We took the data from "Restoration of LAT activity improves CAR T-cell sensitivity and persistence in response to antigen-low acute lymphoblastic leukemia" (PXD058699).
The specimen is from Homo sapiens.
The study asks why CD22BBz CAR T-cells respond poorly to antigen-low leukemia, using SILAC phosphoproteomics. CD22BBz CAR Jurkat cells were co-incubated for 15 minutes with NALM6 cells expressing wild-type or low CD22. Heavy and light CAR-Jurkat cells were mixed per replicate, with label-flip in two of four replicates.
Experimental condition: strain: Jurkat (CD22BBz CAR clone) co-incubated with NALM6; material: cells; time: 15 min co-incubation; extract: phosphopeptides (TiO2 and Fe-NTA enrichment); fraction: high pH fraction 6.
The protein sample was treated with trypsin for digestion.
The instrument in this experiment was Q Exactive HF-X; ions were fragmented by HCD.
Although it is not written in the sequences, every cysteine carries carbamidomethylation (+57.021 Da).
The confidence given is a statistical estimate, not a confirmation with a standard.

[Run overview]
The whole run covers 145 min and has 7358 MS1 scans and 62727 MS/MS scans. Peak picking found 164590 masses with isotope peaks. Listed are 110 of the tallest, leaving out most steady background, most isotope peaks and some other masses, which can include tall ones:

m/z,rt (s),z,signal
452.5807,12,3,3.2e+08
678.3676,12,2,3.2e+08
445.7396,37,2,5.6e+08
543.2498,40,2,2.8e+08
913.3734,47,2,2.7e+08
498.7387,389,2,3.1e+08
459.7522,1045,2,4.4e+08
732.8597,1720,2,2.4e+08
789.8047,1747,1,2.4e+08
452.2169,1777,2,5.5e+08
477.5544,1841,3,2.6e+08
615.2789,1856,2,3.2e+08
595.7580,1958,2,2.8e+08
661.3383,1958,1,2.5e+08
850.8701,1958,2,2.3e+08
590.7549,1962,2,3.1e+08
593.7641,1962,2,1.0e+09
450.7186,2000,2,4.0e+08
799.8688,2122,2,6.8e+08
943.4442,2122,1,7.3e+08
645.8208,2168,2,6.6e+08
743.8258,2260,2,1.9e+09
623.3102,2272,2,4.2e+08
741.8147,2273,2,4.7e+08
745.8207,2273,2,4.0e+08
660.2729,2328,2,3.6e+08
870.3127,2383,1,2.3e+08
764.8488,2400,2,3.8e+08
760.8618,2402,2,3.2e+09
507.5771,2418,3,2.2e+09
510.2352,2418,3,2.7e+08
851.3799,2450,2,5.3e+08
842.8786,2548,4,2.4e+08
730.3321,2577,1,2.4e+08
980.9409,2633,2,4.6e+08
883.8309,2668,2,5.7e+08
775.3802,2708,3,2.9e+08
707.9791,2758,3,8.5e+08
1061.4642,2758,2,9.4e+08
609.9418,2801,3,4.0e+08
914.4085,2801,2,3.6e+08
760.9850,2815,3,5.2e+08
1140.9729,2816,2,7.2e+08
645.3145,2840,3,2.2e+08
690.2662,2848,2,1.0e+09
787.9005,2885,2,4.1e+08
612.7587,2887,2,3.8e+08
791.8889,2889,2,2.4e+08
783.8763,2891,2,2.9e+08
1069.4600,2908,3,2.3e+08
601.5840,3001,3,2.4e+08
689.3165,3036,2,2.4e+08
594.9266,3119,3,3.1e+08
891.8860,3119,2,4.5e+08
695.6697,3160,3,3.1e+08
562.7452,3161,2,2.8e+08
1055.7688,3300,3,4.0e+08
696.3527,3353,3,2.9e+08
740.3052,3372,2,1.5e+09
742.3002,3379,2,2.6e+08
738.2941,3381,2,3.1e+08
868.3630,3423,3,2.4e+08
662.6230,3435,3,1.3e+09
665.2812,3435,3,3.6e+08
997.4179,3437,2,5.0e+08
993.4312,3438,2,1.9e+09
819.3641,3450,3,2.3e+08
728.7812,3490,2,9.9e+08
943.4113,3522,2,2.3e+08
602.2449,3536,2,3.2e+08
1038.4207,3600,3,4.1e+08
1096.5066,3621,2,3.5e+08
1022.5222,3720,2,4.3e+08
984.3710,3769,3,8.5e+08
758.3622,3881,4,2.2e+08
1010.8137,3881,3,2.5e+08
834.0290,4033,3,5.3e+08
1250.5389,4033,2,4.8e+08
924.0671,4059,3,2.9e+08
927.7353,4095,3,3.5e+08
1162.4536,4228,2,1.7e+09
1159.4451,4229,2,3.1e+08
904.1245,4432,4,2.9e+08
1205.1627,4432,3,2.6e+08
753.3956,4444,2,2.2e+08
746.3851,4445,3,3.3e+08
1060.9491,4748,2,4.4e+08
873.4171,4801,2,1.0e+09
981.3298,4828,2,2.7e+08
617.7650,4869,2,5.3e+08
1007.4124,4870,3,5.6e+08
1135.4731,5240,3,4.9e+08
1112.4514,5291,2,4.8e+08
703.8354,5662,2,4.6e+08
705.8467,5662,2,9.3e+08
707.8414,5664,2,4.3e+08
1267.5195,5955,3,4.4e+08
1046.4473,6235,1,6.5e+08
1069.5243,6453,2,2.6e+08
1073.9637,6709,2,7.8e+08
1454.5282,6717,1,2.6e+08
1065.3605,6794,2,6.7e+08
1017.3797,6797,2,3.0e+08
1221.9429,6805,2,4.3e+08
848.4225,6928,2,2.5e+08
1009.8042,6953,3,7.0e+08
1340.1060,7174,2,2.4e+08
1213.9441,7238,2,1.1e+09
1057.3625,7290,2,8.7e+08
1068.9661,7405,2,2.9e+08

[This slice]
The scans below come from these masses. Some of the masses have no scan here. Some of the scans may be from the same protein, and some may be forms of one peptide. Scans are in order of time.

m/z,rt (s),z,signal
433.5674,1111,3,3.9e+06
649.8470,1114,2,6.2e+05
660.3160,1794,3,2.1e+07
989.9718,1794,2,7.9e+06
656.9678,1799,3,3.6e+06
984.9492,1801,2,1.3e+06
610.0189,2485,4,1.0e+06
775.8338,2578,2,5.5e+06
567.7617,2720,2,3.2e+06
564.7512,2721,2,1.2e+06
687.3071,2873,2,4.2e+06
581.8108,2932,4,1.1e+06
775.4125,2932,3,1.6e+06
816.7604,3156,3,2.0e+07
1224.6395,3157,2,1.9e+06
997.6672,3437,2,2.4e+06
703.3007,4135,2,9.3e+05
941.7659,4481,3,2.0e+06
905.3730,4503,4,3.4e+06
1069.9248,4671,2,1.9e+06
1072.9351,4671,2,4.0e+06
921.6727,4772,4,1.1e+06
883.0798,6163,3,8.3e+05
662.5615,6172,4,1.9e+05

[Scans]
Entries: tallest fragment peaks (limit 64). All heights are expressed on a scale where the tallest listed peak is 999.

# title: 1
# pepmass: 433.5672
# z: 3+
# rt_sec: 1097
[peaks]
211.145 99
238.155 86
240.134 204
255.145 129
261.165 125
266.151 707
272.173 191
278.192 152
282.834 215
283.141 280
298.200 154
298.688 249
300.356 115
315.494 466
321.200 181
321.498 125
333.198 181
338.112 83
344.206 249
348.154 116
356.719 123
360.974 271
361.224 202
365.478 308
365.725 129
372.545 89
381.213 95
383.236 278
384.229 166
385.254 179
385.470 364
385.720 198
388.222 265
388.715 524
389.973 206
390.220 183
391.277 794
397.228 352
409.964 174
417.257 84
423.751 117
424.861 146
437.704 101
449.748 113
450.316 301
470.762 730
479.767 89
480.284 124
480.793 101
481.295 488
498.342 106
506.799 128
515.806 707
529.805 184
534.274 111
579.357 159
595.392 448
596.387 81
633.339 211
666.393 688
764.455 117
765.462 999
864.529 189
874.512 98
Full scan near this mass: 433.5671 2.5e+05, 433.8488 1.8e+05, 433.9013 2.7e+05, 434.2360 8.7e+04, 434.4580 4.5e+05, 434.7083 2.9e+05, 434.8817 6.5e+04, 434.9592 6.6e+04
Peaks accounted for: y_3+ +HR(+6)K(+4) 450.316, y_4+ +E 579.357, y_5+ +S 666.393, y_6+ +V 765.462, y_6++ 383.236, y_7+ +V 864.529, y_8++ +P 481.295, y_8+++ 321.200, b_3+ +GIS(ph) 338.112, y_9-H3PO4++ 515.806, b_3-H3PO4+ 240.134
Candidate: GIS(ph)PVVSEHR(+6)K(+4) (high, 99%)

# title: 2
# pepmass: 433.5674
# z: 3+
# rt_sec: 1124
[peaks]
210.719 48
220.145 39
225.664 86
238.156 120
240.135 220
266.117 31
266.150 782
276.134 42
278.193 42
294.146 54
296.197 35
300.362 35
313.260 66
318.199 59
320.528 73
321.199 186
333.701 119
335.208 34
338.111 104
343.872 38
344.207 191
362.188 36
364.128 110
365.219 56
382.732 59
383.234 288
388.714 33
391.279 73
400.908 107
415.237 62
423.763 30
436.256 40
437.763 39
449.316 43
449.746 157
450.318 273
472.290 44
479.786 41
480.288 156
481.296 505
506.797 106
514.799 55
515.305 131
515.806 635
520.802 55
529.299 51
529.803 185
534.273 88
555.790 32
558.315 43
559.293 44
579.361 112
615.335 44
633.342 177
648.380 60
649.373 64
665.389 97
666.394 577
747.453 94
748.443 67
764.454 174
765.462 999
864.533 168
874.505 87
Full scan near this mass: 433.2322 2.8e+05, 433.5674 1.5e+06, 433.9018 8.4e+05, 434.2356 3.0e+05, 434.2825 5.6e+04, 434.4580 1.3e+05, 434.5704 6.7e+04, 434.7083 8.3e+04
The same precursor as scan 1 and at about the same time. Shared peaks include scan 1's y_3+, y_4+, y_5+, y_6+, y_6++, y_7+, y_8++ and y_8+++.
Peaks accounted for: y_2+ +R(+6)K(+4) 313.260, y_3+ +H 450.318, y_3++ 225.664, y_4+ +E 579.361, y_5+ +S 666.394, y_5++ 333.701, y_6+ +V 765.462, y_6++ 383.234, y_7+ +V 864.533, y_8++ +P 481.296, y_8+++ 321.199, b_3+ +GIS(ph) 338.111, y_5-H2O+ 648.380, y_5-NH3+ 649.373, y_6-H2O+ 747.453, y_6-NH3+ 748.443, y_7-H2O++ 423.763, y_8-H2O++ 472.290, y_9-H3PO4++ 515.806, y_9-H2O++ 555.790, b_3-H3PO4+ 240.135, b_5-H3PO4+ 436.256, precursor-H3PO4+++ 400.908, internal PVV 296.197, internal S(ph)PV 364.128
Candidate: GIS(ph)PVVSEHR(+6)K(+4) (high, 99%)

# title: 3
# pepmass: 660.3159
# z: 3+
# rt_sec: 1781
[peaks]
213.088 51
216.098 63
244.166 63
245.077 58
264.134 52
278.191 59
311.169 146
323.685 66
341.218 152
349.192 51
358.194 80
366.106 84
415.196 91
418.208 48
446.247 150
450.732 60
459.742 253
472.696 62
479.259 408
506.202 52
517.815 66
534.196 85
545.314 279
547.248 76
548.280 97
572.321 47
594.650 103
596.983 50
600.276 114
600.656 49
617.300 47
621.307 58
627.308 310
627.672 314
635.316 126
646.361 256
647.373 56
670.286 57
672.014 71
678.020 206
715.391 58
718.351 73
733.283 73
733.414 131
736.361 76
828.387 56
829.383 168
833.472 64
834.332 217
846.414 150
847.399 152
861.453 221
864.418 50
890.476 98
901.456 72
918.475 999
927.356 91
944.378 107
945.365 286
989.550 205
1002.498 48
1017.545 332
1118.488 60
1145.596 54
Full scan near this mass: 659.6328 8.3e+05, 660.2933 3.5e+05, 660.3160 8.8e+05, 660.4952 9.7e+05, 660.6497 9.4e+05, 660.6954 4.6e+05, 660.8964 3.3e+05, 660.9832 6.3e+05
Peaks accounted for: y_2+ +CK(+4) 311.169, y_4+ +PA 479.259, y_6+ +SS(ph) 733.283, y_7+ +T 834.332, y_10+ +GVQ 1118.488, b_4+ 446.247, b_5+ +V 545.314, b_6+ +T 646.361, b_6++ 323.685, b_8+ +SQ 861.453, b_9+ +G 918.475, b_9++ 459.742, b_10+ +V 1017.545, b_11+ +Q 1145.596, y_5-H3PO4+ 548.280, y_6-H3PO4+ 635.316, y_7-H3PO4+ 736.361, y_8-H3PO4+ 864.418, y_8-H2O+ 944.378, y_8-NH3+ 945.365, y_8-H2O++ 472.696, b_7-H2O++ 358.194, b_9-NH3+ 901.456, b_9-H2O++ 450.732, a_9+ 890.476, a_10+ 989.550, internal SQ 216.098
Candidate: R(+6)GPEVTSQGVQTSS(ph)PACK(+4) (fairly high, 90%) / R(+6)GPEVTSQGVQTS(ph)SPACK(+4) (very low, 5%)
Too few site-determining ions to place the modification firmly.

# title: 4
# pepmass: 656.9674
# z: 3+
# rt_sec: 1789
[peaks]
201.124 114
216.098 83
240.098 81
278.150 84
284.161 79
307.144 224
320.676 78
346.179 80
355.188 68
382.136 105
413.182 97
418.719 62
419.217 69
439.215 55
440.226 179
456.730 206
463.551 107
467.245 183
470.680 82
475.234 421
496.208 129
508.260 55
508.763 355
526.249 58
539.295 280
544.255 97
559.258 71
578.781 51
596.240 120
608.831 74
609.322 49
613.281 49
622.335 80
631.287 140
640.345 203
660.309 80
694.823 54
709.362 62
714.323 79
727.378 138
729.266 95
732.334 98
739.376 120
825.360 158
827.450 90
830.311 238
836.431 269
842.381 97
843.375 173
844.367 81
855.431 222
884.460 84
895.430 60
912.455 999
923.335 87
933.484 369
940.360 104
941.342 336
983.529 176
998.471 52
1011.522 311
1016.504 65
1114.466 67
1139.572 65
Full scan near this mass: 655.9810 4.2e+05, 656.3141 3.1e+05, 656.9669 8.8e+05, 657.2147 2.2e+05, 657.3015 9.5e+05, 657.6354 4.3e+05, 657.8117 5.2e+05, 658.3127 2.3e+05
Peaks accounted for: y_2+ +CK 307.144, y_4+ +PA 475.234, y_6+ +SS(ph) 729.266, y_7+ +T 830.311, y_10+ +GVQ 1114.466, b_4+ 440.226, b_5+ +V 539.295, b_6+ +T 640.345, b_6++ 320.676, b_7+ +S 727.378, b_8+ +Q 855.431, b_9+ +G 912.455, b_9++ 456.730, b_10+ +V 1011.522, b_11+ +Q 1139.572, y_5-H3PO4+ 544.255, y_6-H3PO4+ 631.287, y_7-H3PO4+ 732.334, y_8-H2O+ 940.360, y_8-NH3+ 941.342, y_8-H2O++ 470.680, b_6-H2O+ 622.335, b_7-H2O+ 709.362, b_7-H2O++ 355.188, b_8-H2O++ 419.217, b_9-NH3+ 895.430, a_9+ 884.460, a_10+ 983.529, internal VT 201.124, internal SQ 216.098
Candidate: RGPEVTSQGVQTSS(ph)PACK (fairly high, 90%) / RGPEVTSQGVQTS(ph)SPACK (very low, 5%)
Too few site-determining ions to place the modification firmly.

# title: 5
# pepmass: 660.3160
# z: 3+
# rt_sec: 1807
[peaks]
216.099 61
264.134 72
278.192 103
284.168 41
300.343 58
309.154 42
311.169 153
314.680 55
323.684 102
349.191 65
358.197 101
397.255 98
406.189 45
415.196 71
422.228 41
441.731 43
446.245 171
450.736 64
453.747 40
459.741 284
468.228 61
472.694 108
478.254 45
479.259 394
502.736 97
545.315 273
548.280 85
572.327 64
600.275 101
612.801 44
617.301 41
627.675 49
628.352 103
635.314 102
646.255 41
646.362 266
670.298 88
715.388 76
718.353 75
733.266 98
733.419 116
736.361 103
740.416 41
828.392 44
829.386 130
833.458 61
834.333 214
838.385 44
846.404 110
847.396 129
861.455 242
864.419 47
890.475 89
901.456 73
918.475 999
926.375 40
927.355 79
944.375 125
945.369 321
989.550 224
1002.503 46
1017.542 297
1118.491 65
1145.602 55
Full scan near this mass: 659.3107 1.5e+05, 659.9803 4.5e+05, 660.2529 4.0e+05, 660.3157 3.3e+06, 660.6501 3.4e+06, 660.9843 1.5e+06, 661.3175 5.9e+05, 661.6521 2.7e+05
Same precursor as scan 3 and at about the same time. Recurring here: scan 3's b_9+, b_9++, b_10+, b_11+, y_2+, y_4+, y_7+ and y_10+.
Peaks accounted for: y_2+ +CK(+4) 311.169, y_4+ +PA 479.259, y_5+ +S(ph) 646.255, y_7+ +TS 834.333, y_10+ +GVQ 1118.491, b_4+ 446.245, b_5+ +V 545.315, b_6+ +T 646.362, b_6++ 323.684, b_8+ +SQ 861.455, b_9+ +G 918.475, b_9++ 459.741, b_10+ +V 1017.542, b_11+ +Q 1145.602, y_5-H3PO4+ 548.280, y_6-H3PO4+ 635.314, y_7-H3PO4+ 736.361, y_8-H3PO4+ 864.419, y_8-NH3+ 945.369, y_8-H2O++ 472.694, b_6-H2O+ 628.352, b_6-H2O++ 314.680, b_7-H2O+ 715.388, b_7-H2O++ 358.197, b_8-H2O++ 422.228, b_9-NH3+ 901.456, b_9-H2O++ 450.736, a_8+ 833.458, a_9+ 890.475, a_10+ 989.550, internal SQ 216.099
Candidate: R(+6)GPEVTSQGVQTSS(ph)PACK(+4) (high, 98%)

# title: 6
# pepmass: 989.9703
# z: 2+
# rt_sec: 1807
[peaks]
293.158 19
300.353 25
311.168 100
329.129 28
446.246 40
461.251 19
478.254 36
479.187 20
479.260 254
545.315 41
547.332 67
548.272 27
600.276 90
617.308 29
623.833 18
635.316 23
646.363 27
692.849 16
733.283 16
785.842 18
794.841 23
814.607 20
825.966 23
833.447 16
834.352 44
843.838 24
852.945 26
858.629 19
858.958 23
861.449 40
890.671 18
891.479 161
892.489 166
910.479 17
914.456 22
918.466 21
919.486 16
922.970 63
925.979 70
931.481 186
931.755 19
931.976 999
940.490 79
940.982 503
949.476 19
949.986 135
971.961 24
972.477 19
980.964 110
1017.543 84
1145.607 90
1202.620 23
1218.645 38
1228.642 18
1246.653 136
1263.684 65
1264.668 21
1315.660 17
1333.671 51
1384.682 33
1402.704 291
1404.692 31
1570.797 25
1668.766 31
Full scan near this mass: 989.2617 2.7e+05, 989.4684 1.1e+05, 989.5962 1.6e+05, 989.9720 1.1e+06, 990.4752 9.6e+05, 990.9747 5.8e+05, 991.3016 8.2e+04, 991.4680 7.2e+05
The same neutral mass as scan 5, in a different charge state and at about the same time. The peaks in common include that scan's b_6+, b_8+, b_9+, b_10+, b_11+, y_2+, y_4+ and y_7+.
Peaks accounted for: y_2+ +CK(+4) 311.168, y_4+ +PA 479.260, y_6+ +SS(ph) 733.283, y_7+ +T 834.352, b_4+ 446.246, b_5+ +V 545.315, b_6+ +T 646.363, b_8+ +SQ 861.449, b_9+ +G 918.466, b_10+ +V 1017.543, b_11+ +Q 1145.607, b_12+ +T 1246.653, b_12++ 623.833, b_13+ +S 1333.671, b_16+ +S(ph)PA 1668.766, y_2-H2O+ 293.158, y_4-H2O+ 461.251, y_5-H3PO4+ 548.272, y_6-H3PO4+ 635.316, b_12-H2O+ 1228.642, b_13-H2O+ 1315.660, b_14-H3PO4+ 1402.704, b_16-H3PO4+ 1570.797, precursor-H3PO4++ 940.982, precursor-H2O++ 980.964, internal PAC 329.129
Candidate: R(+6)GPEVTSQGVQTSS(ph)PACK(+4) (high, 98%)

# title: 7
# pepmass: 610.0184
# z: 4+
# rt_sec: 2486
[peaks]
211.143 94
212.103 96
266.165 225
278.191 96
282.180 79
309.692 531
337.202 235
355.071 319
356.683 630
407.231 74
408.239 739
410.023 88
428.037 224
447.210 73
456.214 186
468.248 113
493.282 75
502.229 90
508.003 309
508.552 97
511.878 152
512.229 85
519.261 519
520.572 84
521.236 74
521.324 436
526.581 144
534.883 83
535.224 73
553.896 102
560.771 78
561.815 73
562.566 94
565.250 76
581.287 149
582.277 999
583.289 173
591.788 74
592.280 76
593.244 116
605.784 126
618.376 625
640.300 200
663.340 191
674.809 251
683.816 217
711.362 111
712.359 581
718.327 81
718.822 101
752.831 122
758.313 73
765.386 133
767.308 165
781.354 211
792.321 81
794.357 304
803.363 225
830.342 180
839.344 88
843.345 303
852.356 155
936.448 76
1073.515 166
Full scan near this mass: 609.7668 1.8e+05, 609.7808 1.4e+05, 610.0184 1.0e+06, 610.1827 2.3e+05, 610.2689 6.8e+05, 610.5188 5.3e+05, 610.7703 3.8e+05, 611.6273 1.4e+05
Peaks accounted for: y_2+ +DK(+4) 266.165, y_3+ +A 337.202, y_4+ +A 408.239, y_5+ +L 521.324, y_6+ +P 618.376, y_6++ 309.692, b_5+ 663.340, b_7+ +LC 936.448, b_8+ +H 1073.515, b_10-H3PO4++ 640.300, b_11-H3PO4++ 683.816, internal PLA 282.180, internal PLAAD 468.248
Candidate: IR(+6)EEELCHHS(ph)SS(ph)STPLAADK(+4) (very low, 30%) / IR(+6)EEELCHHS(ph)SSST(ph)PLAADK(+4) (very low, 25%) / IR(+6)EEELCHHS(ph)SSS(ph)TPLAADK(+4) (very low, 20%) / IR(+6)EEELCHHSS(ph)S(ph)STPLAADK(+4) (very low, 5%) / anything else (very low, 20%)
Too few site-determining ions to place the modification firmly.

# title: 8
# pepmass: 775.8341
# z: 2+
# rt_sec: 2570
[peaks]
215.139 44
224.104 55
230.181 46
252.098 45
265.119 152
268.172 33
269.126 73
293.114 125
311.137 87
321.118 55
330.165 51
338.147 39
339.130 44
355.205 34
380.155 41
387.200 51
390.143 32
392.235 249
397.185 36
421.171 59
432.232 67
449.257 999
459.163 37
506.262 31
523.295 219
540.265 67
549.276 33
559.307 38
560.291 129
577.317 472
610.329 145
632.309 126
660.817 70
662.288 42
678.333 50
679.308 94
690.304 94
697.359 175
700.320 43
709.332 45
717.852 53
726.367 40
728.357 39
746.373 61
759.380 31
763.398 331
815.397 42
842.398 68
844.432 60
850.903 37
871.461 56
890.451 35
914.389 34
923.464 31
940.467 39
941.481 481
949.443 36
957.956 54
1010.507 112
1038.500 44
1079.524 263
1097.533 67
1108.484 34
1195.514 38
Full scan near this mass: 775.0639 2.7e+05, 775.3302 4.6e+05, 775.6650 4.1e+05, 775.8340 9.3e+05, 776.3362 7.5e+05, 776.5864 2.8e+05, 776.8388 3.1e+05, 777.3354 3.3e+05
Peaks accounted for: y_2+ +SR(+6) 268.172, y_3+ +S 355.205, y_5+ +PA 523.295, y_6+ +S 610.329, y_7+ +S 697.359, y_8+ +F 844.432, y_9+ +P 941.481, y_10+ +S(ph) 1108.484, y_11+ +S 1195.514, y_13++ +PS 690.304, b_3+ +NGP 269.126, y_9-H2O+ 923.464, y_10-H3PO4+ 1010.507, y_11-H3PO4+ 1097.533, y_11-H3PO4++ 549.276, b_3-NH3+ 252.098, b_4-H2O+ 338.147, b_4-NH3+ 339.130
Candidate: NGPSSS(ph)PFSSPASSR(+6) (high, 99%)

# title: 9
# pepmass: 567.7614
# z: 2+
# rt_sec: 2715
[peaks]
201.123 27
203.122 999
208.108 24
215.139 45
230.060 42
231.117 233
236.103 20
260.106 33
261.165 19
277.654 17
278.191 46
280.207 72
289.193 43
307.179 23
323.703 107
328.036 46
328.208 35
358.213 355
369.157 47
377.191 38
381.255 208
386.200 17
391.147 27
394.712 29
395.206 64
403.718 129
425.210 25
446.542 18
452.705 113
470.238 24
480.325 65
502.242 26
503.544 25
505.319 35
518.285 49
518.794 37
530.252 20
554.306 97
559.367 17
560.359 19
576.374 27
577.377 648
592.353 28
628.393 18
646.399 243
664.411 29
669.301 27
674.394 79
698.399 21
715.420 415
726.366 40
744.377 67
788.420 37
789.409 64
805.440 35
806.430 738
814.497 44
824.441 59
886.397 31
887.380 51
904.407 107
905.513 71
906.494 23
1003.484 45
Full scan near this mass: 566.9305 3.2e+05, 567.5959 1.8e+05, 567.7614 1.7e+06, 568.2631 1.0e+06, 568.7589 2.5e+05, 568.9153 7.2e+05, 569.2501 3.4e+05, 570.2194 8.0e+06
Peaks accounted for: y_2+ +VR(+6) 280.207, y_3+ +T 381.255, y_4+ +V 480.325, y_5+ +P 577.377, y_5++ 289.193, y_6+ +S(ph) 744.377, y_7+ +C 904.407, y_7++ 452.705, y_8+ +V 1003.484, y_8++ 502.242, b_2+ +MV 231.117, b_3+ +C 391.147, y_5-H2O+ 559.367, y_6-H3PO4+ 646.399, y_6-H2O+ 726.366, y_6-H3PO4++ 323.703, y_7-H3PO4+ 806.430, y_7-H2O+ 886.397, y_7-NH3+ 887.380, y_7-H3PO4++ 403.718, a_2+ 203.122, internal VT 201.123, internal VC 260.106, internal CS(ph) 328.036
Candidate: MVCS(ph)PVTVR(+6) (high, 99%)

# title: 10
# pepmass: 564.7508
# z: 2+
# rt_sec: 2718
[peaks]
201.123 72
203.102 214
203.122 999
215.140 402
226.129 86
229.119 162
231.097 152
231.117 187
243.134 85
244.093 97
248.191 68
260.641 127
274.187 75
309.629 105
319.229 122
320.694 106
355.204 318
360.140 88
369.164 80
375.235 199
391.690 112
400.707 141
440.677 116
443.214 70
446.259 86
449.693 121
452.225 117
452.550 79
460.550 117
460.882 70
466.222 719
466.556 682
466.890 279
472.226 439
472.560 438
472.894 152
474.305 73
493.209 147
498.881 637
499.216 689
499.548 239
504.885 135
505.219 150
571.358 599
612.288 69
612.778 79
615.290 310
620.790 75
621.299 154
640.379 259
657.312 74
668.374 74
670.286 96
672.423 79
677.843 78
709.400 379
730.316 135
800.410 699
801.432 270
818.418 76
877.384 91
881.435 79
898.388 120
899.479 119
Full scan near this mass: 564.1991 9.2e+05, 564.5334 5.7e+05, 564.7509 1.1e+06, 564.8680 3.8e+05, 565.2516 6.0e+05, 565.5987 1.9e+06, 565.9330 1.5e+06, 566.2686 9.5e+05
Relative to scan 9, the neutral mass is about 6.02 Da lighter. The peaks in common include that scan's b_2+. Shifted by that mass: that scan's y_2+ to 274.187, y_3+ to 375.235, y_4+ to 474.305, y_5+ to 571.358, y_7+ to 898.388.
Peaks accounted for: y_2+ +VR 274.187, y_3+ +T 375.235, y_4+ +V 474.305, y_5+ +P 571.358, y_7+ +CS(ph) 898.388, y_7++ 449.693, b_2+ +MV 231.117, y_6-H3PO4+ 640.379, y_6-H3PO4++ 320.694, y_7-H3PO4+ 800.410, y_7-H3PO4++ 400.707, y_8-H3PO4+ 899.479, a_2+ 203.122
Candidate: MVCS(ph)PVTVR (high, 99%)

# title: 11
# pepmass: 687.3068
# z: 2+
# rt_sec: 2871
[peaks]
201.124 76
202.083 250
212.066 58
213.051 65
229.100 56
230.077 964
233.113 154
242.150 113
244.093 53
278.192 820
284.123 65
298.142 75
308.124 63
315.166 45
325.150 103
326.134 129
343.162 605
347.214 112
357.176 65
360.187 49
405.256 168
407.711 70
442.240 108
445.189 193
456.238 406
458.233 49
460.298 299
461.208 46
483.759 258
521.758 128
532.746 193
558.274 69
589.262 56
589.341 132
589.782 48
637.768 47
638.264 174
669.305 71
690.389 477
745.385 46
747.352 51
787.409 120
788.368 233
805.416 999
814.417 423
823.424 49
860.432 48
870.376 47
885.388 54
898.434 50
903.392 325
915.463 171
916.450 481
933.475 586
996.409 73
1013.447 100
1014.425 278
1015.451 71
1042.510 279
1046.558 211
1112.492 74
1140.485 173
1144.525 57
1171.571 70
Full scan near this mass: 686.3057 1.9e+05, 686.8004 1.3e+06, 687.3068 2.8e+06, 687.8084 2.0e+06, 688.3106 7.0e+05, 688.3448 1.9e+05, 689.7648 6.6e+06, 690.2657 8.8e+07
Peaks accounted for: y_2+ +PR(+6) 278.192, y_3+ +S(ph) 445.189, y_4+ +I 558.274, y_6+ +TE 788.368, y_7+ +D 903.392, y_9+ +LQ 1144.525, b_2+ +ND 230.077, b_3+ +L 343.162, y_3-H3PO4+ 347.214, y_4-H3PO4+ 460.298, y_5-H3PO4+ 589.341, y_5-H2O+ 669.305, y_6-H3PO4+ 690.389, y_7-H3PO4+ 805.416, y_7-H2O+ 885.388, y_8-H3PO4+ 933.475, y_8-H2O+ 1013.447, y_8-NH3+ 1014.425, y_9-H3PO4+ 1046.558, b_2-H2O+ 212.066, b_2-NH3+ 213.051, b_3-H2O+ 325.150, b_3-NH3+ 326.134, a_2+ 202.083, a_3+ 315.166, internal LQ 242.150, internal QD 244.093, internal DLQ 357.176
Candidate: NDLQDTEIS(ph)PR(+6) (high, 99%)

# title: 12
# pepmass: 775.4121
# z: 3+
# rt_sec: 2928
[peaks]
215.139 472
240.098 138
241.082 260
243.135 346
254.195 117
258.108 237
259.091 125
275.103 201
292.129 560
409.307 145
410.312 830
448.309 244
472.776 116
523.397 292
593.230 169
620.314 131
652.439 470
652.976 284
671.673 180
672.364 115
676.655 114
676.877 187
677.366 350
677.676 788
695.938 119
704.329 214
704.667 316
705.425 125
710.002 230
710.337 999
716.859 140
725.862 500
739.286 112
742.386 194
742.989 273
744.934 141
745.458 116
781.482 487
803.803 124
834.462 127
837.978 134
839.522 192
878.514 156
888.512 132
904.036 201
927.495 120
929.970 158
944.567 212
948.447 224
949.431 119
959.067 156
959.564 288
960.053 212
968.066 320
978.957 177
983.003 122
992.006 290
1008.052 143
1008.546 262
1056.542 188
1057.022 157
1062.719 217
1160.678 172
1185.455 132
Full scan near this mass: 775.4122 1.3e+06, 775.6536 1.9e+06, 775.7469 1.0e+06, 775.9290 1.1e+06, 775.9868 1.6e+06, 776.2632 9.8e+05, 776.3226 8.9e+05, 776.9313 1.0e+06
Peaks accounted for: y_4+ 448.309, y_10+ 1160.678, y_13++ +SQL 744.934, y_15++ +SV 837.978, y_16++ +T 888.512, b_2+ +YQ 292.129, y_10-H3PO4+ 1062.719, y_12-H3PO4++ 652.439, y_13-H3PO4++ 695.938, y_16-H3PO4++ 839.522, y_17-H3PO4++ 904.036, y_18-H3PO4++ 968.066, y_18-H2O++ 1008.052, y_18-NH3++ 1008.546, b_2-NH3+ 275.103, b_16-H2O++ 929.970
Candidate: YQQETSVSQLPGR(+6)PK(+4)S(ph)PLSK(+4) (fairly high, 90%)

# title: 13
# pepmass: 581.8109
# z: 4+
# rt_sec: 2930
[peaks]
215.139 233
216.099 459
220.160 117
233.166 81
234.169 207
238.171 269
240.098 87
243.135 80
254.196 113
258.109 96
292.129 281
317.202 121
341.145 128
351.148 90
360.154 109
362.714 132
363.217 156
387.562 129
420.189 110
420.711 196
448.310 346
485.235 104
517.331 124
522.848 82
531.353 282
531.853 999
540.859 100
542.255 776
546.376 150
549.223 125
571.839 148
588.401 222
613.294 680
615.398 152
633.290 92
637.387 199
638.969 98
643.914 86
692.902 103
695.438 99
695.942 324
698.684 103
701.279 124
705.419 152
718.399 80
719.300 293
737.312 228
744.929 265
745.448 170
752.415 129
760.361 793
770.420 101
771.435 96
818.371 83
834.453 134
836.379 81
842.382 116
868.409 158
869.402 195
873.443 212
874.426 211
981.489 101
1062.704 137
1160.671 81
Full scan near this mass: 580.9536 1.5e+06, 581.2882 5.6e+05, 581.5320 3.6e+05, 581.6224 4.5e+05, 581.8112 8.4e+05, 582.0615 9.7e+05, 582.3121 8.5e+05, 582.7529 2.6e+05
The same neutral mass as scan 12, at another charge and at about the same time. Recurring here: scan 12's b_2+, y_4+, y_10+ and y_13++.
Peaks accounted for: y_2+ +SK(+4) 238.171, y_4+ +PL 448.310, y_10+ 1160.671, y_10+++ 387.562, y_11++ +L 637.387, y_13++ +SQ 744.929, b_2+ +YQ 292.129, b_3+ +Q 420.189, b_6+ +ETS 737.312, b_7+ +V 836.379, y_2-H2O+ 220.160, y_5-H3PO4+ 517.331, y_10-H3PO4+ 1062.704, y_10-H3PO4++ 531.853, y_10-H2O++ 571.839, y_11-H3PO4++ 588.401, y_12-NH3++ 692.902, y_13-H3PO4++ 695.942, b_6-H2O+ 719.300, b_7-H2O+ 818.371, internal PGR(+6) 317.202, internal PGR(+6)PK(+4) 546.376
Candidate: YQQETSVSQLPGR(+6)PK(+4)S(ph)PLSK(+4) (high, 99%)

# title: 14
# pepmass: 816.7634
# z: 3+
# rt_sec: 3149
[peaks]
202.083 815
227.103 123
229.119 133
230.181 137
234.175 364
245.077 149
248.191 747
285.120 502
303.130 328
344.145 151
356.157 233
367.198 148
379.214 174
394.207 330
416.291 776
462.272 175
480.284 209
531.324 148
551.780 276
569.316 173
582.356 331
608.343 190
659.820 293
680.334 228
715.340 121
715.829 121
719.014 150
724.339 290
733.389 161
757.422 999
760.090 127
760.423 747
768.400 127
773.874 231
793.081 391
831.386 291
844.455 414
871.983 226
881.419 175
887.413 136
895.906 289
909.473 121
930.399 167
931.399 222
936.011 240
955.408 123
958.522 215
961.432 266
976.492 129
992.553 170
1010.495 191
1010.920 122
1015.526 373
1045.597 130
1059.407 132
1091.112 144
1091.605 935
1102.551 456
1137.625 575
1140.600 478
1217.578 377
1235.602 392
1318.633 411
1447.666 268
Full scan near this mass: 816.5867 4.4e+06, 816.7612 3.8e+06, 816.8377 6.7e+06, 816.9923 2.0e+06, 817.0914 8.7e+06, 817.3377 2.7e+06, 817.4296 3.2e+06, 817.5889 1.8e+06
Peaks accounted for: y_2+ +PK(+4) 248.191, y_6+ 680.334, y_10+ 1010.495, y_12+ +PQ 1235.602, y_22++ 1140.600, y_23+++ +P 793.081, b_4+ 367.198, b_5+ +L 480.284, b_6+ +Q 608.343, b_9+ +AET 909.473, y_2-H2O+ 230.181, y_6-H3PO4+ 582.356, y_12-H3PO4+ 1137.625, y_12-H3PO4++ 569.316, y_18-H3PO4++ 871.983, y_19-H3PO4++ 936.011, y_19-NH3++ 976.492, y_20-H3PO4++ 992.553, y_22-H3PO4++ 1091.605, b_5-H2O+ 462.272
Candidate: APPTLQAETATK(+4)PQATSAPS(ph)PAPK(+4) (fairly high, 85%) / anything else (very low, 15%)

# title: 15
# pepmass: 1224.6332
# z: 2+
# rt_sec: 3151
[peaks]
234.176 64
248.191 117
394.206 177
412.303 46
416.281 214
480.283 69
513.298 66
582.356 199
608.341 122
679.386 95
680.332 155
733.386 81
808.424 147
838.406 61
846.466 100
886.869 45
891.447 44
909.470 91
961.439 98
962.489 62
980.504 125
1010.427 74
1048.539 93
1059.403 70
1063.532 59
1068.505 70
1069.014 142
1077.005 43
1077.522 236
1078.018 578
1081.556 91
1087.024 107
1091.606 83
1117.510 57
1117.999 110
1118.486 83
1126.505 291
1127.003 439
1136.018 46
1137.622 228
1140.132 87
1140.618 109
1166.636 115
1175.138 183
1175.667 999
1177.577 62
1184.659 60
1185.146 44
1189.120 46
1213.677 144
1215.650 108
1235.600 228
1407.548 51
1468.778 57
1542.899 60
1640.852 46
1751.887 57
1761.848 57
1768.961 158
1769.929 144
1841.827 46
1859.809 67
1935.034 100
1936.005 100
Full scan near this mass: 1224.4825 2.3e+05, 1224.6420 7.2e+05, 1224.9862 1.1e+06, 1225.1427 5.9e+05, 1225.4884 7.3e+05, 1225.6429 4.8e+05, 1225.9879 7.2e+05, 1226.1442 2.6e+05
Same neutral mass as scan 14, in a different charge state and at about the same time. The peaks in common include that scan's b_5+, b_6+, b_9+, y_2+, y_6+ and y_12+.
Peaks accounted for: y_2+ +PK(+4) 248.191, y_4+ +PA 416.281, y_6+ +PS(ph) 680.332, y_8+ +SA 838.406, y_12+ 1235.600, y_14+ +TK(+4) 1468.778, y_16+ +TA 1640.852, y_23++ 1189.120, b_5+ 480.283, b_6+ +Q 608.341, b_7+ +A 679.386, b_8+ +E 808.424, b_9+ +T 909.470, b_10+ +A 980.504, b_11+ +T 1081.556, b_12+ +K(+4) 1213.677, y_6-H3PO4+ 582.356, y_12-H3PO4+ 1137.622, y_22-H3PO4++ 1091.606, y_23-H3PO4++ 1140.132, b_10-H2O+ 962.489, b_20-H3PO4+ 1935.034, internal TK(+4) 234.176
Candidate: APPTLQAETATK(+4)PQATSAPS(ph)PAPK(+4) (high, 99%)

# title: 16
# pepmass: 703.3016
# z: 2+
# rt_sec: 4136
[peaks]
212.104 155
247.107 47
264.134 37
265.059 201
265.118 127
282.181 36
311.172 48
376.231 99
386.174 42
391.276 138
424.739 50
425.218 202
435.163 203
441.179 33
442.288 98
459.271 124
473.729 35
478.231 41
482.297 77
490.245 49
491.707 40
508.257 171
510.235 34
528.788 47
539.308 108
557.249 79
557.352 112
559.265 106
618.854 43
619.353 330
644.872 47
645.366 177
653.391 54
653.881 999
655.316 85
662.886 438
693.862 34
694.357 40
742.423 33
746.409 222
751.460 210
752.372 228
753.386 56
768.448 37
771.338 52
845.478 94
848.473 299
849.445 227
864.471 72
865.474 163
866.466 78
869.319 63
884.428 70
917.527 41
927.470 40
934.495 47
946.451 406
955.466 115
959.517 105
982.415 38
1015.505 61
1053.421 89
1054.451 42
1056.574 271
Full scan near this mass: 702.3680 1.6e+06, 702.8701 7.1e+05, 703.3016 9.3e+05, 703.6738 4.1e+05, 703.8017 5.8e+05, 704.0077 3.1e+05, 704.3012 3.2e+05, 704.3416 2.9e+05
Peaks accounted for: y_3+ +PLR(+6) 391.276, y_5+ +PS(ph) 655.316, y_6+ +P 752.372, y_7+ +P 849.445, y_7++ 425.218, y_9++ +PS(ph) 557.249, y_5-H3PO4+ 557.352, y_7-H3PO4+ 751.460, y_7-H3PO4++ 376.231, y_9-H3PO4+ 1015.505, y_9-H3PO4++ 508.257, a_2+ 265.118
Candidate: EYPS(ph)PPPS(ph)PLR(+6) (high, 99%)

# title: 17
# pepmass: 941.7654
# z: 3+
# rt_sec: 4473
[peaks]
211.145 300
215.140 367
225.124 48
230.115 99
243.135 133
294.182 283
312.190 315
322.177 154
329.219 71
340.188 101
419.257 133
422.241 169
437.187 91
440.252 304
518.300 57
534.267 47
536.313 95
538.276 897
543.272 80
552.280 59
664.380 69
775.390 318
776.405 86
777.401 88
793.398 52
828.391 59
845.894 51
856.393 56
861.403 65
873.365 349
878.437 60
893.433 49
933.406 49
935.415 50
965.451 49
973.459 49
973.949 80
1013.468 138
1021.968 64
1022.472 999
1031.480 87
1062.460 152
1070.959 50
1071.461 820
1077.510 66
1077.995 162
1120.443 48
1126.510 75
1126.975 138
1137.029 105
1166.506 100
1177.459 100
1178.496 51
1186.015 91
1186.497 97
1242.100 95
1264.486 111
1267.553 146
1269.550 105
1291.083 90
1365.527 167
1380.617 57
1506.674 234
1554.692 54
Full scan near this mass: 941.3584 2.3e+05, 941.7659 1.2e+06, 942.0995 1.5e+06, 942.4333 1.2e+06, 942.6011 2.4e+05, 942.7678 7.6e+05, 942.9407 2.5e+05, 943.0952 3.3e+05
Peaks accounted for: y_4+ 538.276, y_7+ +PGT(ph) 873.365, y_7++ 437.187, y_10+ +GSC 1177.459, y_11+ +S 1264.486, y_12+ +T 1365.527, y_20++ 1071.461, y_22++ +TQ 1186.015, y_24++ +PL 1291.083, b_2+ +EL 243.135, b_3+ +P 340.188, y_7-H3PO4+ 775.390, y_8-H3PO4+ 935.415, y_11-H3PO4+ 1166.506, y_12-H3PO4+ 1267.553, y_15-H3PO4+ 1554.692, y_19-H3PO4++ 973.949, y_20-H3PO4++ 1022.472, y_20-H2O++ 1062.460, y_21-NH3++ 1126.975, y_22-H3PO4++ 1137.029, y_24-H3PO4++ 1242.100, b_2-H2O+ 225.124, b_3-H2O+ 322.177, b_5-H2O+ 536.313, a_2+ 215.140, a_3+ 312.190, internal LP 211.145, internal TQ 230.115, internal PLTQ 440.252
Candidate: ELPLTQPPSAHSSITSGSCPGT(ph)PEMR(+6) (high, 99%)

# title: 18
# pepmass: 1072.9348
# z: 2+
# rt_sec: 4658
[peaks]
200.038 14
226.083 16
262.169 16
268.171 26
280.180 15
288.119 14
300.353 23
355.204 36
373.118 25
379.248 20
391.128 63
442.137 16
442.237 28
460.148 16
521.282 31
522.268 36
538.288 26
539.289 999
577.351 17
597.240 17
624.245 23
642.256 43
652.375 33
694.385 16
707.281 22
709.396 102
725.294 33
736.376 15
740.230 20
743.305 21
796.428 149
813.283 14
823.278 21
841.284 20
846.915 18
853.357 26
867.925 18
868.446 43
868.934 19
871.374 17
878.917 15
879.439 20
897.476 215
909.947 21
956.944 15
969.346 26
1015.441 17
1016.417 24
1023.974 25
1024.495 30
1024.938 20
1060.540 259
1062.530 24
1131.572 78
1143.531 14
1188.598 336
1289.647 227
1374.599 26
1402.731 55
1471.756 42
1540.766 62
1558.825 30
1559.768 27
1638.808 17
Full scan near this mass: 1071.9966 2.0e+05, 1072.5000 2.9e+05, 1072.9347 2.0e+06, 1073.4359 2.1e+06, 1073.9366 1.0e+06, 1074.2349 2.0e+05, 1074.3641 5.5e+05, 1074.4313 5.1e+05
Peaks accounted for: y_2+ +SR(+6) 268.171, y_3+ +S 355.204, y_4+ +S 442.237, y_5+ +P 539.289, y_6+ +I 652.375, y_7+ +G 709.396, y_8+ +S 796.428, y_9+ +T 897.476, y_10+ +Y 1060.540, y_11+ +A 1131.572, y_12+ +G 1188.598, y_13+ +T 1289.647, y_14+ +L 1402.731, y_5-H2O+ 521.282, y_5-NH3+ 522.268, y_15-H3PO4+ 1471.756, y_15-H3PO4++ 736.376, b_4-H3PO4+ 391.128
Candidate: SS(ph)SM(ox)SS(ph)LTGAYTSGIPSSSR(+6) (very low, 30%) / SSS(ph)M(ox)SS(ph)LTGAYTSGIPSSSR(+6) (very low, 30%) / S(ph)SSM(ox)SS(ph)LTGAYTSGIPSSSR(+6) (very low, 15%) / SSSM(ox)S(ph)S(ph)LTGAYTSGIPSSSR(+6) (very low, 10%) / anything else (very low, 15%)
Too few site-determining ions to place the modification firmly.

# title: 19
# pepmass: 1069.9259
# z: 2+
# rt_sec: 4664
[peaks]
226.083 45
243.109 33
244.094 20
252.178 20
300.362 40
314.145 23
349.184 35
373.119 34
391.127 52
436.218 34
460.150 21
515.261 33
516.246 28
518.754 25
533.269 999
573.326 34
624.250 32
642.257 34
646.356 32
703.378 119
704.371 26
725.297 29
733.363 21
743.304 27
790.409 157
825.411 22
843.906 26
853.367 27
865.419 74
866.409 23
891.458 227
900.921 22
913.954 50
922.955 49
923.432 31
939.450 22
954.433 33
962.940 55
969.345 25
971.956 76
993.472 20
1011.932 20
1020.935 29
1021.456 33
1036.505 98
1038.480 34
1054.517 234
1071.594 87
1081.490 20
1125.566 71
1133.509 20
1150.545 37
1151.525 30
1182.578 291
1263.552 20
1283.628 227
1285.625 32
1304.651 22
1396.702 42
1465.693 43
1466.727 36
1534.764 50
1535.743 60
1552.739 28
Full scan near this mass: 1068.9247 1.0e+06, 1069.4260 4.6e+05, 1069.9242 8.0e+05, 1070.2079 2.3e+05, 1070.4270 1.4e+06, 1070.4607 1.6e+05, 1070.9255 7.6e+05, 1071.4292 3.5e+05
Peaks accounted for: y_3+ +SSR 349.184, y_4+ +S 436.218, y_5+ +P 533.269, y_6+ +I 646.356, y_7+ +G 703.378, y_8+ +S 790.409, y_9+ +T 891.458, y_10+ +Y 1054.517, y_11+ +A 1125.566, y_12+ +G 1182.578, y_13+ +T 1283.628, y_14+ +L 1396.702, y_5-H2O+ 515.261, y_5-NH3+ 516.246, y_10-H2O+ 1036.505, y_10-H2O++ 518.754, y_15-NH3+ 1466.727, y_15-H2O++ 733.363, b_3-H3PO4+ 244.094, b_4-H3PO4+ 391.127, precursor-H3PO4++ 1020.935
Candidate: SSS(ph)M(ox)S(ph)SLTGAYTSGIPSSSR (very low, 20%) / SSS(ph)M(ox)SS(ph)LTGAYTSGIPSSSR (very low, 20%) / SS(ph)SM(ox)S(ph)SLTGAYTSGIPSSSR (very low, 15%) / SS(ph)SM(ox)SS(ph)LTGAYTSGIPSSSR (very low, 15%) / anything else (very low, 30%)
Too few site-determining ions to place the modification firmly.

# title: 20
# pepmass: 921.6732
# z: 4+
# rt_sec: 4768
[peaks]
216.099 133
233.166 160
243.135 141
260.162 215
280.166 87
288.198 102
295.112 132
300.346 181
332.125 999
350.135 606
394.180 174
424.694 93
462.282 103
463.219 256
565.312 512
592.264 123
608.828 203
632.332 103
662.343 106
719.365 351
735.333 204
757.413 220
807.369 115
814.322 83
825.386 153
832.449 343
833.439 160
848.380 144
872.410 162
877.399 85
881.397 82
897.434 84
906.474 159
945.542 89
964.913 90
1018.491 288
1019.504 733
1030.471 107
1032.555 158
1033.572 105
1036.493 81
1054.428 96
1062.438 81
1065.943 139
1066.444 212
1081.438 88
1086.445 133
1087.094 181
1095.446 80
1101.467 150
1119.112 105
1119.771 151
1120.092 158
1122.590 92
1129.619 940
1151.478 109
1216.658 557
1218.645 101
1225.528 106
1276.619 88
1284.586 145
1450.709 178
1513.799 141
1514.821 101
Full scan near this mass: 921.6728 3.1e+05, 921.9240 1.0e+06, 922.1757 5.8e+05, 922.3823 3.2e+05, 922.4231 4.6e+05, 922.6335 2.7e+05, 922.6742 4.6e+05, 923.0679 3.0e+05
Peaks accounted for: y_2+ +HK(+4) 288.198, y_5+ +NTE 632.332, y_6+ +S 719.365, y_7+ +L 832.449, y_8+ +I 945.542, y_9+ +S 1032.555, y_10+ +P 1129.619, y_10++ 565.312, y_11+ +S 1216.658, y_11++ 608.828, y_14++ +PSI 757.413, y_17++ +PNS 906.474, b_3+ +DSF 350.135, b_4+ +I 463.219, b_5+ +E 592.264, b_10+ 1081.438, y_22-H3PO4++ 1122.590, b_3-H2O+ 332.125, internal NT 216.099, internal IE 243.135
Candidate: DSFIENSSSNCTS(ph)GSSK(+4)PNSPSISPSILSNTEHK(+4) (very low, 30%) / DSFIENSSSNCTSGS(ph)SK(+4)PNSPSISPSILSNTEHK(+4) (very low, 25%) / DSFIENSSSNCTSGSS(ph)K(+4)PNSPSISPSILSNTEHK(+4) (very low, 20%) / anything else (very low, 25%)
Too few site-determining ions to place the modification firmly.

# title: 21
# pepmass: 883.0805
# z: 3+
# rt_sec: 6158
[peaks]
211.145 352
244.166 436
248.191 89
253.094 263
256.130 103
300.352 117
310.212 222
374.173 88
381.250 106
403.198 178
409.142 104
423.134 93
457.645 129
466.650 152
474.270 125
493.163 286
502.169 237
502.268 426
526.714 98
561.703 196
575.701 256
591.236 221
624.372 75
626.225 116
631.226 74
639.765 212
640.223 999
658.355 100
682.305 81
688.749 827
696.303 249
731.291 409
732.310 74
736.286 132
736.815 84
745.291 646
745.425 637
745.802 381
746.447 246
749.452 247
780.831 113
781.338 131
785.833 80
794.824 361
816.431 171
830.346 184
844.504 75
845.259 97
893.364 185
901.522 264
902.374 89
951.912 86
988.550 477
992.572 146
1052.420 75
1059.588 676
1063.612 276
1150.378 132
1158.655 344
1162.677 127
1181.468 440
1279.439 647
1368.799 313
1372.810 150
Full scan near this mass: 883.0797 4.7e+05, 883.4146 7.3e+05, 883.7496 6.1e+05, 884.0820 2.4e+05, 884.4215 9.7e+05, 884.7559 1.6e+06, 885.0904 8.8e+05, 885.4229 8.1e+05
Peaks accounted for: y_2+ +PK 244.166, y_7+ 745.425, y_8+ +V 844.504, y_9+ +G 901.522, y_10+ +S 988.550, y_11+ +A 1059.588, y_12+ +V 1158.655, y_14+ +PL 1368.799, b_2+ +HD 253.094, b_8+ 845.259, b_8++ 423.134, b_9++ +S 466.650, b_10++ +A 502.169, b_11++ +F 575.701, b_12+ +E 1279.439, b_12++ 640.223, b_13++ +P 688.749, b_14++ +L 745.291, b_15++ +V 794.824, b_16++ +A 830.346, b_18++ +SG 902.374, b_19++ +V 951.912, b_4-H3PO4+ 409.142, b_9-H2O++ 457.645, b_10-H2O++ 493.163, b_11-H3PO4+ 1052.420, b_11-H3PO4++ 526.714, b_12-H3PO4+ 1181.468, b_12-H3PO4++ 591.236, b_12-H2O++ 631.226, b_13-H3PO4++ 639.765, b_14-H3PO4++ 696.303, b_14-H2O++ 736.286, b_18-H2O++ 893.364, internal PL 211.145, internal PAS 256.130, internal PLV 310.212, internal FEP 374.173, internal PLVA 381.250, internal PASF 403.198, internal PASFV 502.268
Candidate: HDS(ph)SGSGHSAFEPLVASGVPASFVPK (very low, 35%) / HDSS(ph)GSGHSAFEPLVASGVPASFVPK (very low, 30%) / HDSSGS(ph)GHSAFEPLVASGVPASFVPK (very low, 30%)
Too few site-determining ions to place the modification firmly.

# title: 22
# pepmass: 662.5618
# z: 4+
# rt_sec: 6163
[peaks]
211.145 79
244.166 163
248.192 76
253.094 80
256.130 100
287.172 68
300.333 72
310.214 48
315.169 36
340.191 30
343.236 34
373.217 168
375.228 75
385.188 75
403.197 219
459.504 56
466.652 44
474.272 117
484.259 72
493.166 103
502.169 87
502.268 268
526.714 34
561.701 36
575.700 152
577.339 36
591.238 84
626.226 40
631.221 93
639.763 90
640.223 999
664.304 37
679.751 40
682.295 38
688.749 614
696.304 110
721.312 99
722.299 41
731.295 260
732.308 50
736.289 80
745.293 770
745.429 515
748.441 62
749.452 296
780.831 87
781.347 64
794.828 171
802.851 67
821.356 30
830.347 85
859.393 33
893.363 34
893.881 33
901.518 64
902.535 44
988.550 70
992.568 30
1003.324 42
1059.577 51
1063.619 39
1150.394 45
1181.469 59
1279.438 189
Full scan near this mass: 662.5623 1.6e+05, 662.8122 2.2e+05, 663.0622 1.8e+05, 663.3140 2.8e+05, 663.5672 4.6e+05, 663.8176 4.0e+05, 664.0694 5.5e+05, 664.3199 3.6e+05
Peaks accounted for: y_2+ +PK 244.166, y_3+ +V 343.236, y_5+ +SF 577.339, y_7+ +PA 745.429, y_7++ 373.217, y_9+ +GV 901.518, y_10+ +S 988.550, y_11+ +A 1059.577, b_2+ +HD 253.094, b_9++ 466.652, b_10+ +A 1003.324, b_10++ 502.169, b_11+ +F 1150.394, b_11++ 575.700, b_12+ +E 1279.438, b_12++ 640.223, b_13++ +P 688.749, b_13+++ 459.504, b_14++ +L 745.293, b_15++ +V 794.828, b_16++ +A 830.347, b_10-H2O++ 493.166, b_11-H3PO4++ 526.714, b_12-H3PO4+ 1181.469, b_12-H3PO4++ 591.238, b_12-H2O++ 631.221, b_13-H3PO4++ 639.763, b_13-H2O++ 679.751, b_14-H3PO4++ 696.304, b_14-H2O++ 736.289, b_18-H2O++ 893.363, internal PL 211.145, internal PAS 256.130, internal PLV 310.214, internal VASG 315.169, internal EPL 340.191, internal PASF 403.197, internal PASFV 502.268
Candidate: HDS(ph)SGSGHSAFEPLVASGVPASFVPK (very low, 35%) / HDSS(ph)GSGHSAFEPLVASGVPASFVPK (very low, 25%) / HDSSGS(ph)GHSAFEPLVASGVPASFVPK (very low, 25%) / HDSSGSGHS(ph)AFEPLVASGVPASFVPK (very low, 15%)
Too few site-determining ions to place the modification firmly.

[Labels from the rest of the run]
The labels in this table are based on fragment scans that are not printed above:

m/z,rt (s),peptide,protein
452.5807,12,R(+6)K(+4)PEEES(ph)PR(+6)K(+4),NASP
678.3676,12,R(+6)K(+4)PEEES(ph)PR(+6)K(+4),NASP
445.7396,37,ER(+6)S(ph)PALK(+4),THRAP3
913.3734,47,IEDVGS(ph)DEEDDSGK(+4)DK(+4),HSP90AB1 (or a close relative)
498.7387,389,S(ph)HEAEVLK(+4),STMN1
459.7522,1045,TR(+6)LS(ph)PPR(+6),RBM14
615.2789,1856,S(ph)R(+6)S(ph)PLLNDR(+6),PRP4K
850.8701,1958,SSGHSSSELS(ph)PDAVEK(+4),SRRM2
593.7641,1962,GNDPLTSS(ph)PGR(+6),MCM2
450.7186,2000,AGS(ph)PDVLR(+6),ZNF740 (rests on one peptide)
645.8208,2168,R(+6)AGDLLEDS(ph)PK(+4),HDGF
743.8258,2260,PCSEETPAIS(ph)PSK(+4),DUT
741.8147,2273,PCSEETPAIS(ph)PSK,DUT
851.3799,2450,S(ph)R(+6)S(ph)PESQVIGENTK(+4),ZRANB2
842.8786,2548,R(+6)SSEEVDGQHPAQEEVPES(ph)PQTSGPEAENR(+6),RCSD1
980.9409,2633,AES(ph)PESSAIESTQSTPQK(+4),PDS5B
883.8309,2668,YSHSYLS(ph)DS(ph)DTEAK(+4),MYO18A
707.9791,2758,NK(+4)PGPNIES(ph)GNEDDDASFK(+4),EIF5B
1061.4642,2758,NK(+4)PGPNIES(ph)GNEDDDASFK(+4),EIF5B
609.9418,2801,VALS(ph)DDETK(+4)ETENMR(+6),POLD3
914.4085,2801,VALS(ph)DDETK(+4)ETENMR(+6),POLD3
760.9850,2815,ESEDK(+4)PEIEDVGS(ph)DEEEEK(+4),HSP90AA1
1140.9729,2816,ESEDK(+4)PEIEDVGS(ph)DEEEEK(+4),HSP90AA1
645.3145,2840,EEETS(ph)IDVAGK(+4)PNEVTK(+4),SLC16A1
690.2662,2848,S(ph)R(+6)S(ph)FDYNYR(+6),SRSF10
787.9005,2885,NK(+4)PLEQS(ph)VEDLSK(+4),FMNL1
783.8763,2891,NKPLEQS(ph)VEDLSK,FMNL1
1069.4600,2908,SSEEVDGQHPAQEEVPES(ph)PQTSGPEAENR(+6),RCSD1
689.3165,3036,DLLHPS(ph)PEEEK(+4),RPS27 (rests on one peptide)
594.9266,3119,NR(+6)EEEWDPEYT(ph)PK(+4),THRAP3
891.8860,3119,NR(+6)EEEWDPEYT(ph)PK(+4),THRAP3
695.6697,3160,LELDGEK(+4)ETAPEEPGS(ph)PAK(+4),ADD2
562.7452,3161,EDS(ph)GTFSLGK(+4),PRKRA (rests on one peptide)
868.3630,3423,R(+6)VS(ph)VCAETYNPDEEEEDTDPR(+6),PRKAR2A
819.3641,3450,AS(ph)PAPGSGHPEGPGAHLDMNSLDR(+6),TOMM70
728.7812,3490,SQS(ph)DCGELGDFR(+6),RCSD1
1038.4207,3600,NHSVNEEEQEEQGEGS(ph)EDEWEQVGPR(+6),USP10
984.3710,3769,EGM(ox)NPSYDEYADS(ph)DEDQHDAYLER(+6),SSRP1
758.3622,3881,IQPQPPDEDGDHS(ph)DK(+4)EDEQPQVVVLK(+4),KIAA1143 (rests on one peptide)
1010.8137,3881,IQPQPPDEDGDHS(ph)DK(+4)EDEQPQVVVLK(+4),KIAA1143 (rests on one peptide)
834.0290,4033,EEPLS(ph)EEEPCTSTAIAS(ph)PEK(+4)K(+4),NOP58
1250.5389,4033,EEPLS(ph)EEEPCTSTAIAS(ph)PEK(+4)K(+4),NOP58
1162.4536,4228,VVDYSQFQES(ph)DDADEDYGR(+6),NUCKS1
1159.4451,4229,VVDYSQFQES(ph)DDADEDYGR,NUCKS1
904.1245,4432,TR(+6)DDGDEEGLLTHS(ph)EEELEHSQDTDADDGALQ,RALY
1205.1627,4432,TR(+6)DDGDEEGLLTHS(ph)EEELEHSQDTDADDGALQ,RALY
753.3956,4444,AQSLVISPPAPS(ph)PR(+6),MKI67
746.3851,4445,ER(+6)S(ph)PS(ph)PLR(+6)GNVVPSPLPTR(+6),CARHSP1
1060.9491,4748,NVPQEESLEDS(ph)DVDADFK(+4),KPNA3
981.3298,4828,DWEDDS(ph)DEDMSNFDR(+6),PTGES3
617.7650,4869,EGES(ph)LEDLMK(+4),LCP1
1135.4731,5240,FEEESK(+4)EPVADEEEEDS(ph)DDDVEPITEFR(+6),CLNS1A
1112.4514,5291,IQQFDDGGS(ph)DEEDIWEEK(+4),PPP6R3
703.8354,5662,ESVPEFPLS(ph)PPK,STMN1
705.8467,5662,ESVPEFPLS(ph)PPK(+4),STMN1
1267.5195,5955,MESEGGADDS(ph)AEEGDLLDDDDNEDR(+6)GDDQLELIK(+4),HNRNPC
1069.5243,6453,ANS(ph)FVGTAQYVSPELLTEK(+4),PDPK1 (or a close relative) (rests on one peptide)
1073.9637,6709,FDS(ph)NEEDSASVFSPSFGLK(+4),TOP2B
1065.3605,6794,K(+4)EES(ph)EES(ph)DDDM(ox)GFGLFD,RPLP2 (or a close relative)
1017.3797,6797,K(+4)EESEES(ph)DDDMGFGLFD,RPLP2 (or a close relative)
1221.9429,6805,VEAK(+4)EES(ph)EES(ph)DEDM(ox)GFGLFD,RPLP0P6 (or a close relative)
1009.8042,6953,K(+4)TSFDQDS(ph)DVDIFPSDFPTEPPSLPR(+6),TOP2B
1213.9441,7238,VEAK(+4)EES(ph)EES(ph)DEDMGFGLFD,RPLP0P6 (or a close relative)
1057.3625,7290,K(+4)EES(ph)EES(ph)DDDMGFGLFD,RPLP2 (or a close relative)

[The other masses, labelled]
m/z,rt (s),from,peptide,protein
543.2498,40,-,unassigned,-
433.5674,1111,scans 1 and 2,GIS(ph)PVVSEHR(+6)K(+4),ATXN2
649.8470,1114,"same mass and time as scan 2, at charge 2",GIS(ph)PVVSEHR(+6)K(+4),ATXN2
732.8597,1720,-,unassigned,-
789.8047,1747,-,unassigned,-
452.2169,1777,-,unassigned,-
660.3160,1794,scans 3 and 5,R(+6)GPEVTSQGVQTSS(ph)PACK(+4),ATXN2
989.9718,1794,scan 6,R(+6)GPEVTSQGVQTSS(ph)PACK(+4),ATXN2
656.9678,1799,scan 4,RGPEVTSQGVQTSS(ph)PACK (site uncertain),ATXN2
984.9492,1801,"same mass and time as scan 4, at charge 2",RGPEVTSQGVQTSS(ph)PACK (site uncertain),ATXN2
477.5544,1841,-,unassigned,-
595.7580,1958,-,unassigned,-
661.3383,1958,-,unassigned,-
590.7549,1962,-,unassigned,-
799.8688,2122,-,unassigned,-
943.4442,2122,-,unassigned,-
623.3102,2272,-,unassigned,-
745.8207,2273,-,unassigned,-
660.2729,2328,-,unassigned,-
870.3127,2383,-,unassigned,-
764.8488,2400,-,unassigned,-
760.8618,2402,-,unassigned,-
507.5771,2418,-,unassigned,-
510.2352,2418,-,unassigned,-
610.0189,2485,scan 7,IR(+6)EEELCHHS(ph)SS(ph)STPLAADK(+4) (only a guess),"POM121C, if the peptide is right"
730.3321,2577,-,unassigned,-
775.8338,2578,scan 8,NGPSSS(ph)PFSSPASSR(+6),POM121C (or a close relative)
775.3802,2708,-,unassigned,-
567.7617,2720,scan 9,MVCS(ph)PVTVR(+6),POM121C (or a close relative)
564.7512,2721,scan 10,MVCS(ph)PVTVR,POM121C (or a close relative)
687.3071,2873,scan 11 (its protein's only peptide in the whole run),NDLQDTEIS(ph)PR(+6),RAD18 (rests on one peptide)
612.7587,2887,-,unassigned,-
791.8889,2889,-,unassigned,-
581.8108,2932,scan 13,YQQETSVSQLPGR(+6)PK(+4)S(ph)PLSK(+4),TANC2
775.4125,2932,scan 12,YQQETSVSQLPGR(+6)PK(+4)S(ph)PLSK(+4),TANC2
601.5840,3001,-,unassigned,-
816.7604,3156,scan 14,APPTLQAETATK(+4)PQATSAPS(ph)PAPK(+4),POM121C (or a close relative)
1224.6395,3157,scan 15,APPTLQAETATK(+4)PQATSAPS(ph)PAPK(+4),POM121C (or a close relative)
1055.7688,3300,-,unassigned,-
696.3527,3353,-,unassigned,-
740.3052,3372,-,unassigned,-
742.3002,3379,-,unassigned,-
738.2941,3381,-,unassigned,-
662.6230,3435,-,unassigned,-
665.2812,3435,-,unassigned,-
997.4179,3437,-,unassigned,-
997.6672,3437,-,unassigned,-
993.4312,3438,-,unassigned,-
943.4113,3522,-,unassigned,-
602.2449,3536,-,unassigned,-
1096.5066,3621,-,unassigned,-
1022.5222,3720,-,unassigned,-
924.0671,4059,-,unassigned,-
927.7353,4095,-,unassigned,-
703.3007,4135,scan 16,EYPS(ph)PPPS(ph)PLR(+6),TANC2
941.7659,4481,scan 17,ELPLTQPPSAHSSITSGSCPGT(ph)PEMR(+6),TANC2
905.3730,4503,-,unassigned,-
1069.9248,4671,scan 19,SSS(ph)M(ox)S(ph)SLTGAYTSGIPSSSR (only a guess),"POM121C, if the peptide is right"
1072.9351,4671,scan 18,SS(ph)SM(ox)SS(ph)LTGAYTSGIPSSSR(+6) (site uncertain),POM121C
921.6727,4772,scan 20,DSFIENSSSNCTS(ph)GSSK(+4)PNSPSISPSILSNTEHK(+4) (only a guess),"ATXN2, if the peptide is right"
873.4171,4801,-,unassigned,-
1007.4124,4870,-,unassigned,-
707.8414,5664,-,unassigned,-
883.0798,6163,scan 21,HDS(ph)SGSGHSAFEPLVASGVPASFVPK (site uncertain),POM121C
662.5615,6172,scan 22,HDS(ph)SGSGHSAFEPLVASGVPASFVPK (site uncertain),POM121C
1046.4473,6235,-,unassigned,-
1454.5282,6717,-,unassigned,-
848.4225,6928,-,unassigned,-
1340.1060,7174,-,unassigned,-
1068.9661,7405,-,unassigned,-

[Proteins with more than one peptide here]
- Scans 1, 2, 3, 4, 5 and 6: 2 peptides of Ataxin-2 (ATXN2, Q99700). These scans cover residues 782-792 and 876-893 of its 1313 residues. Scan 20 may belong here too.
- Scans 8, 9, 10, 14, 15, 18, 21 and 22: 5 peptides of Nuclear envelope pore membrane protein POM 121C (POM121C, A8CG34). These scans cover residues 243-251, 320-345, 368-387, 407-421 and 655-678 of its 1229 residues. 3 of the peptides could also come from a close relative. Scans 7 and 19 may belong here too.
- Scans 12, 13, 16 and 17: 3 peptides of Protein TANC2 (TANC2, Q9HCD6). These scans cover residues 413-438, 1527-1537 and 1564-1583 of its 1990 residues.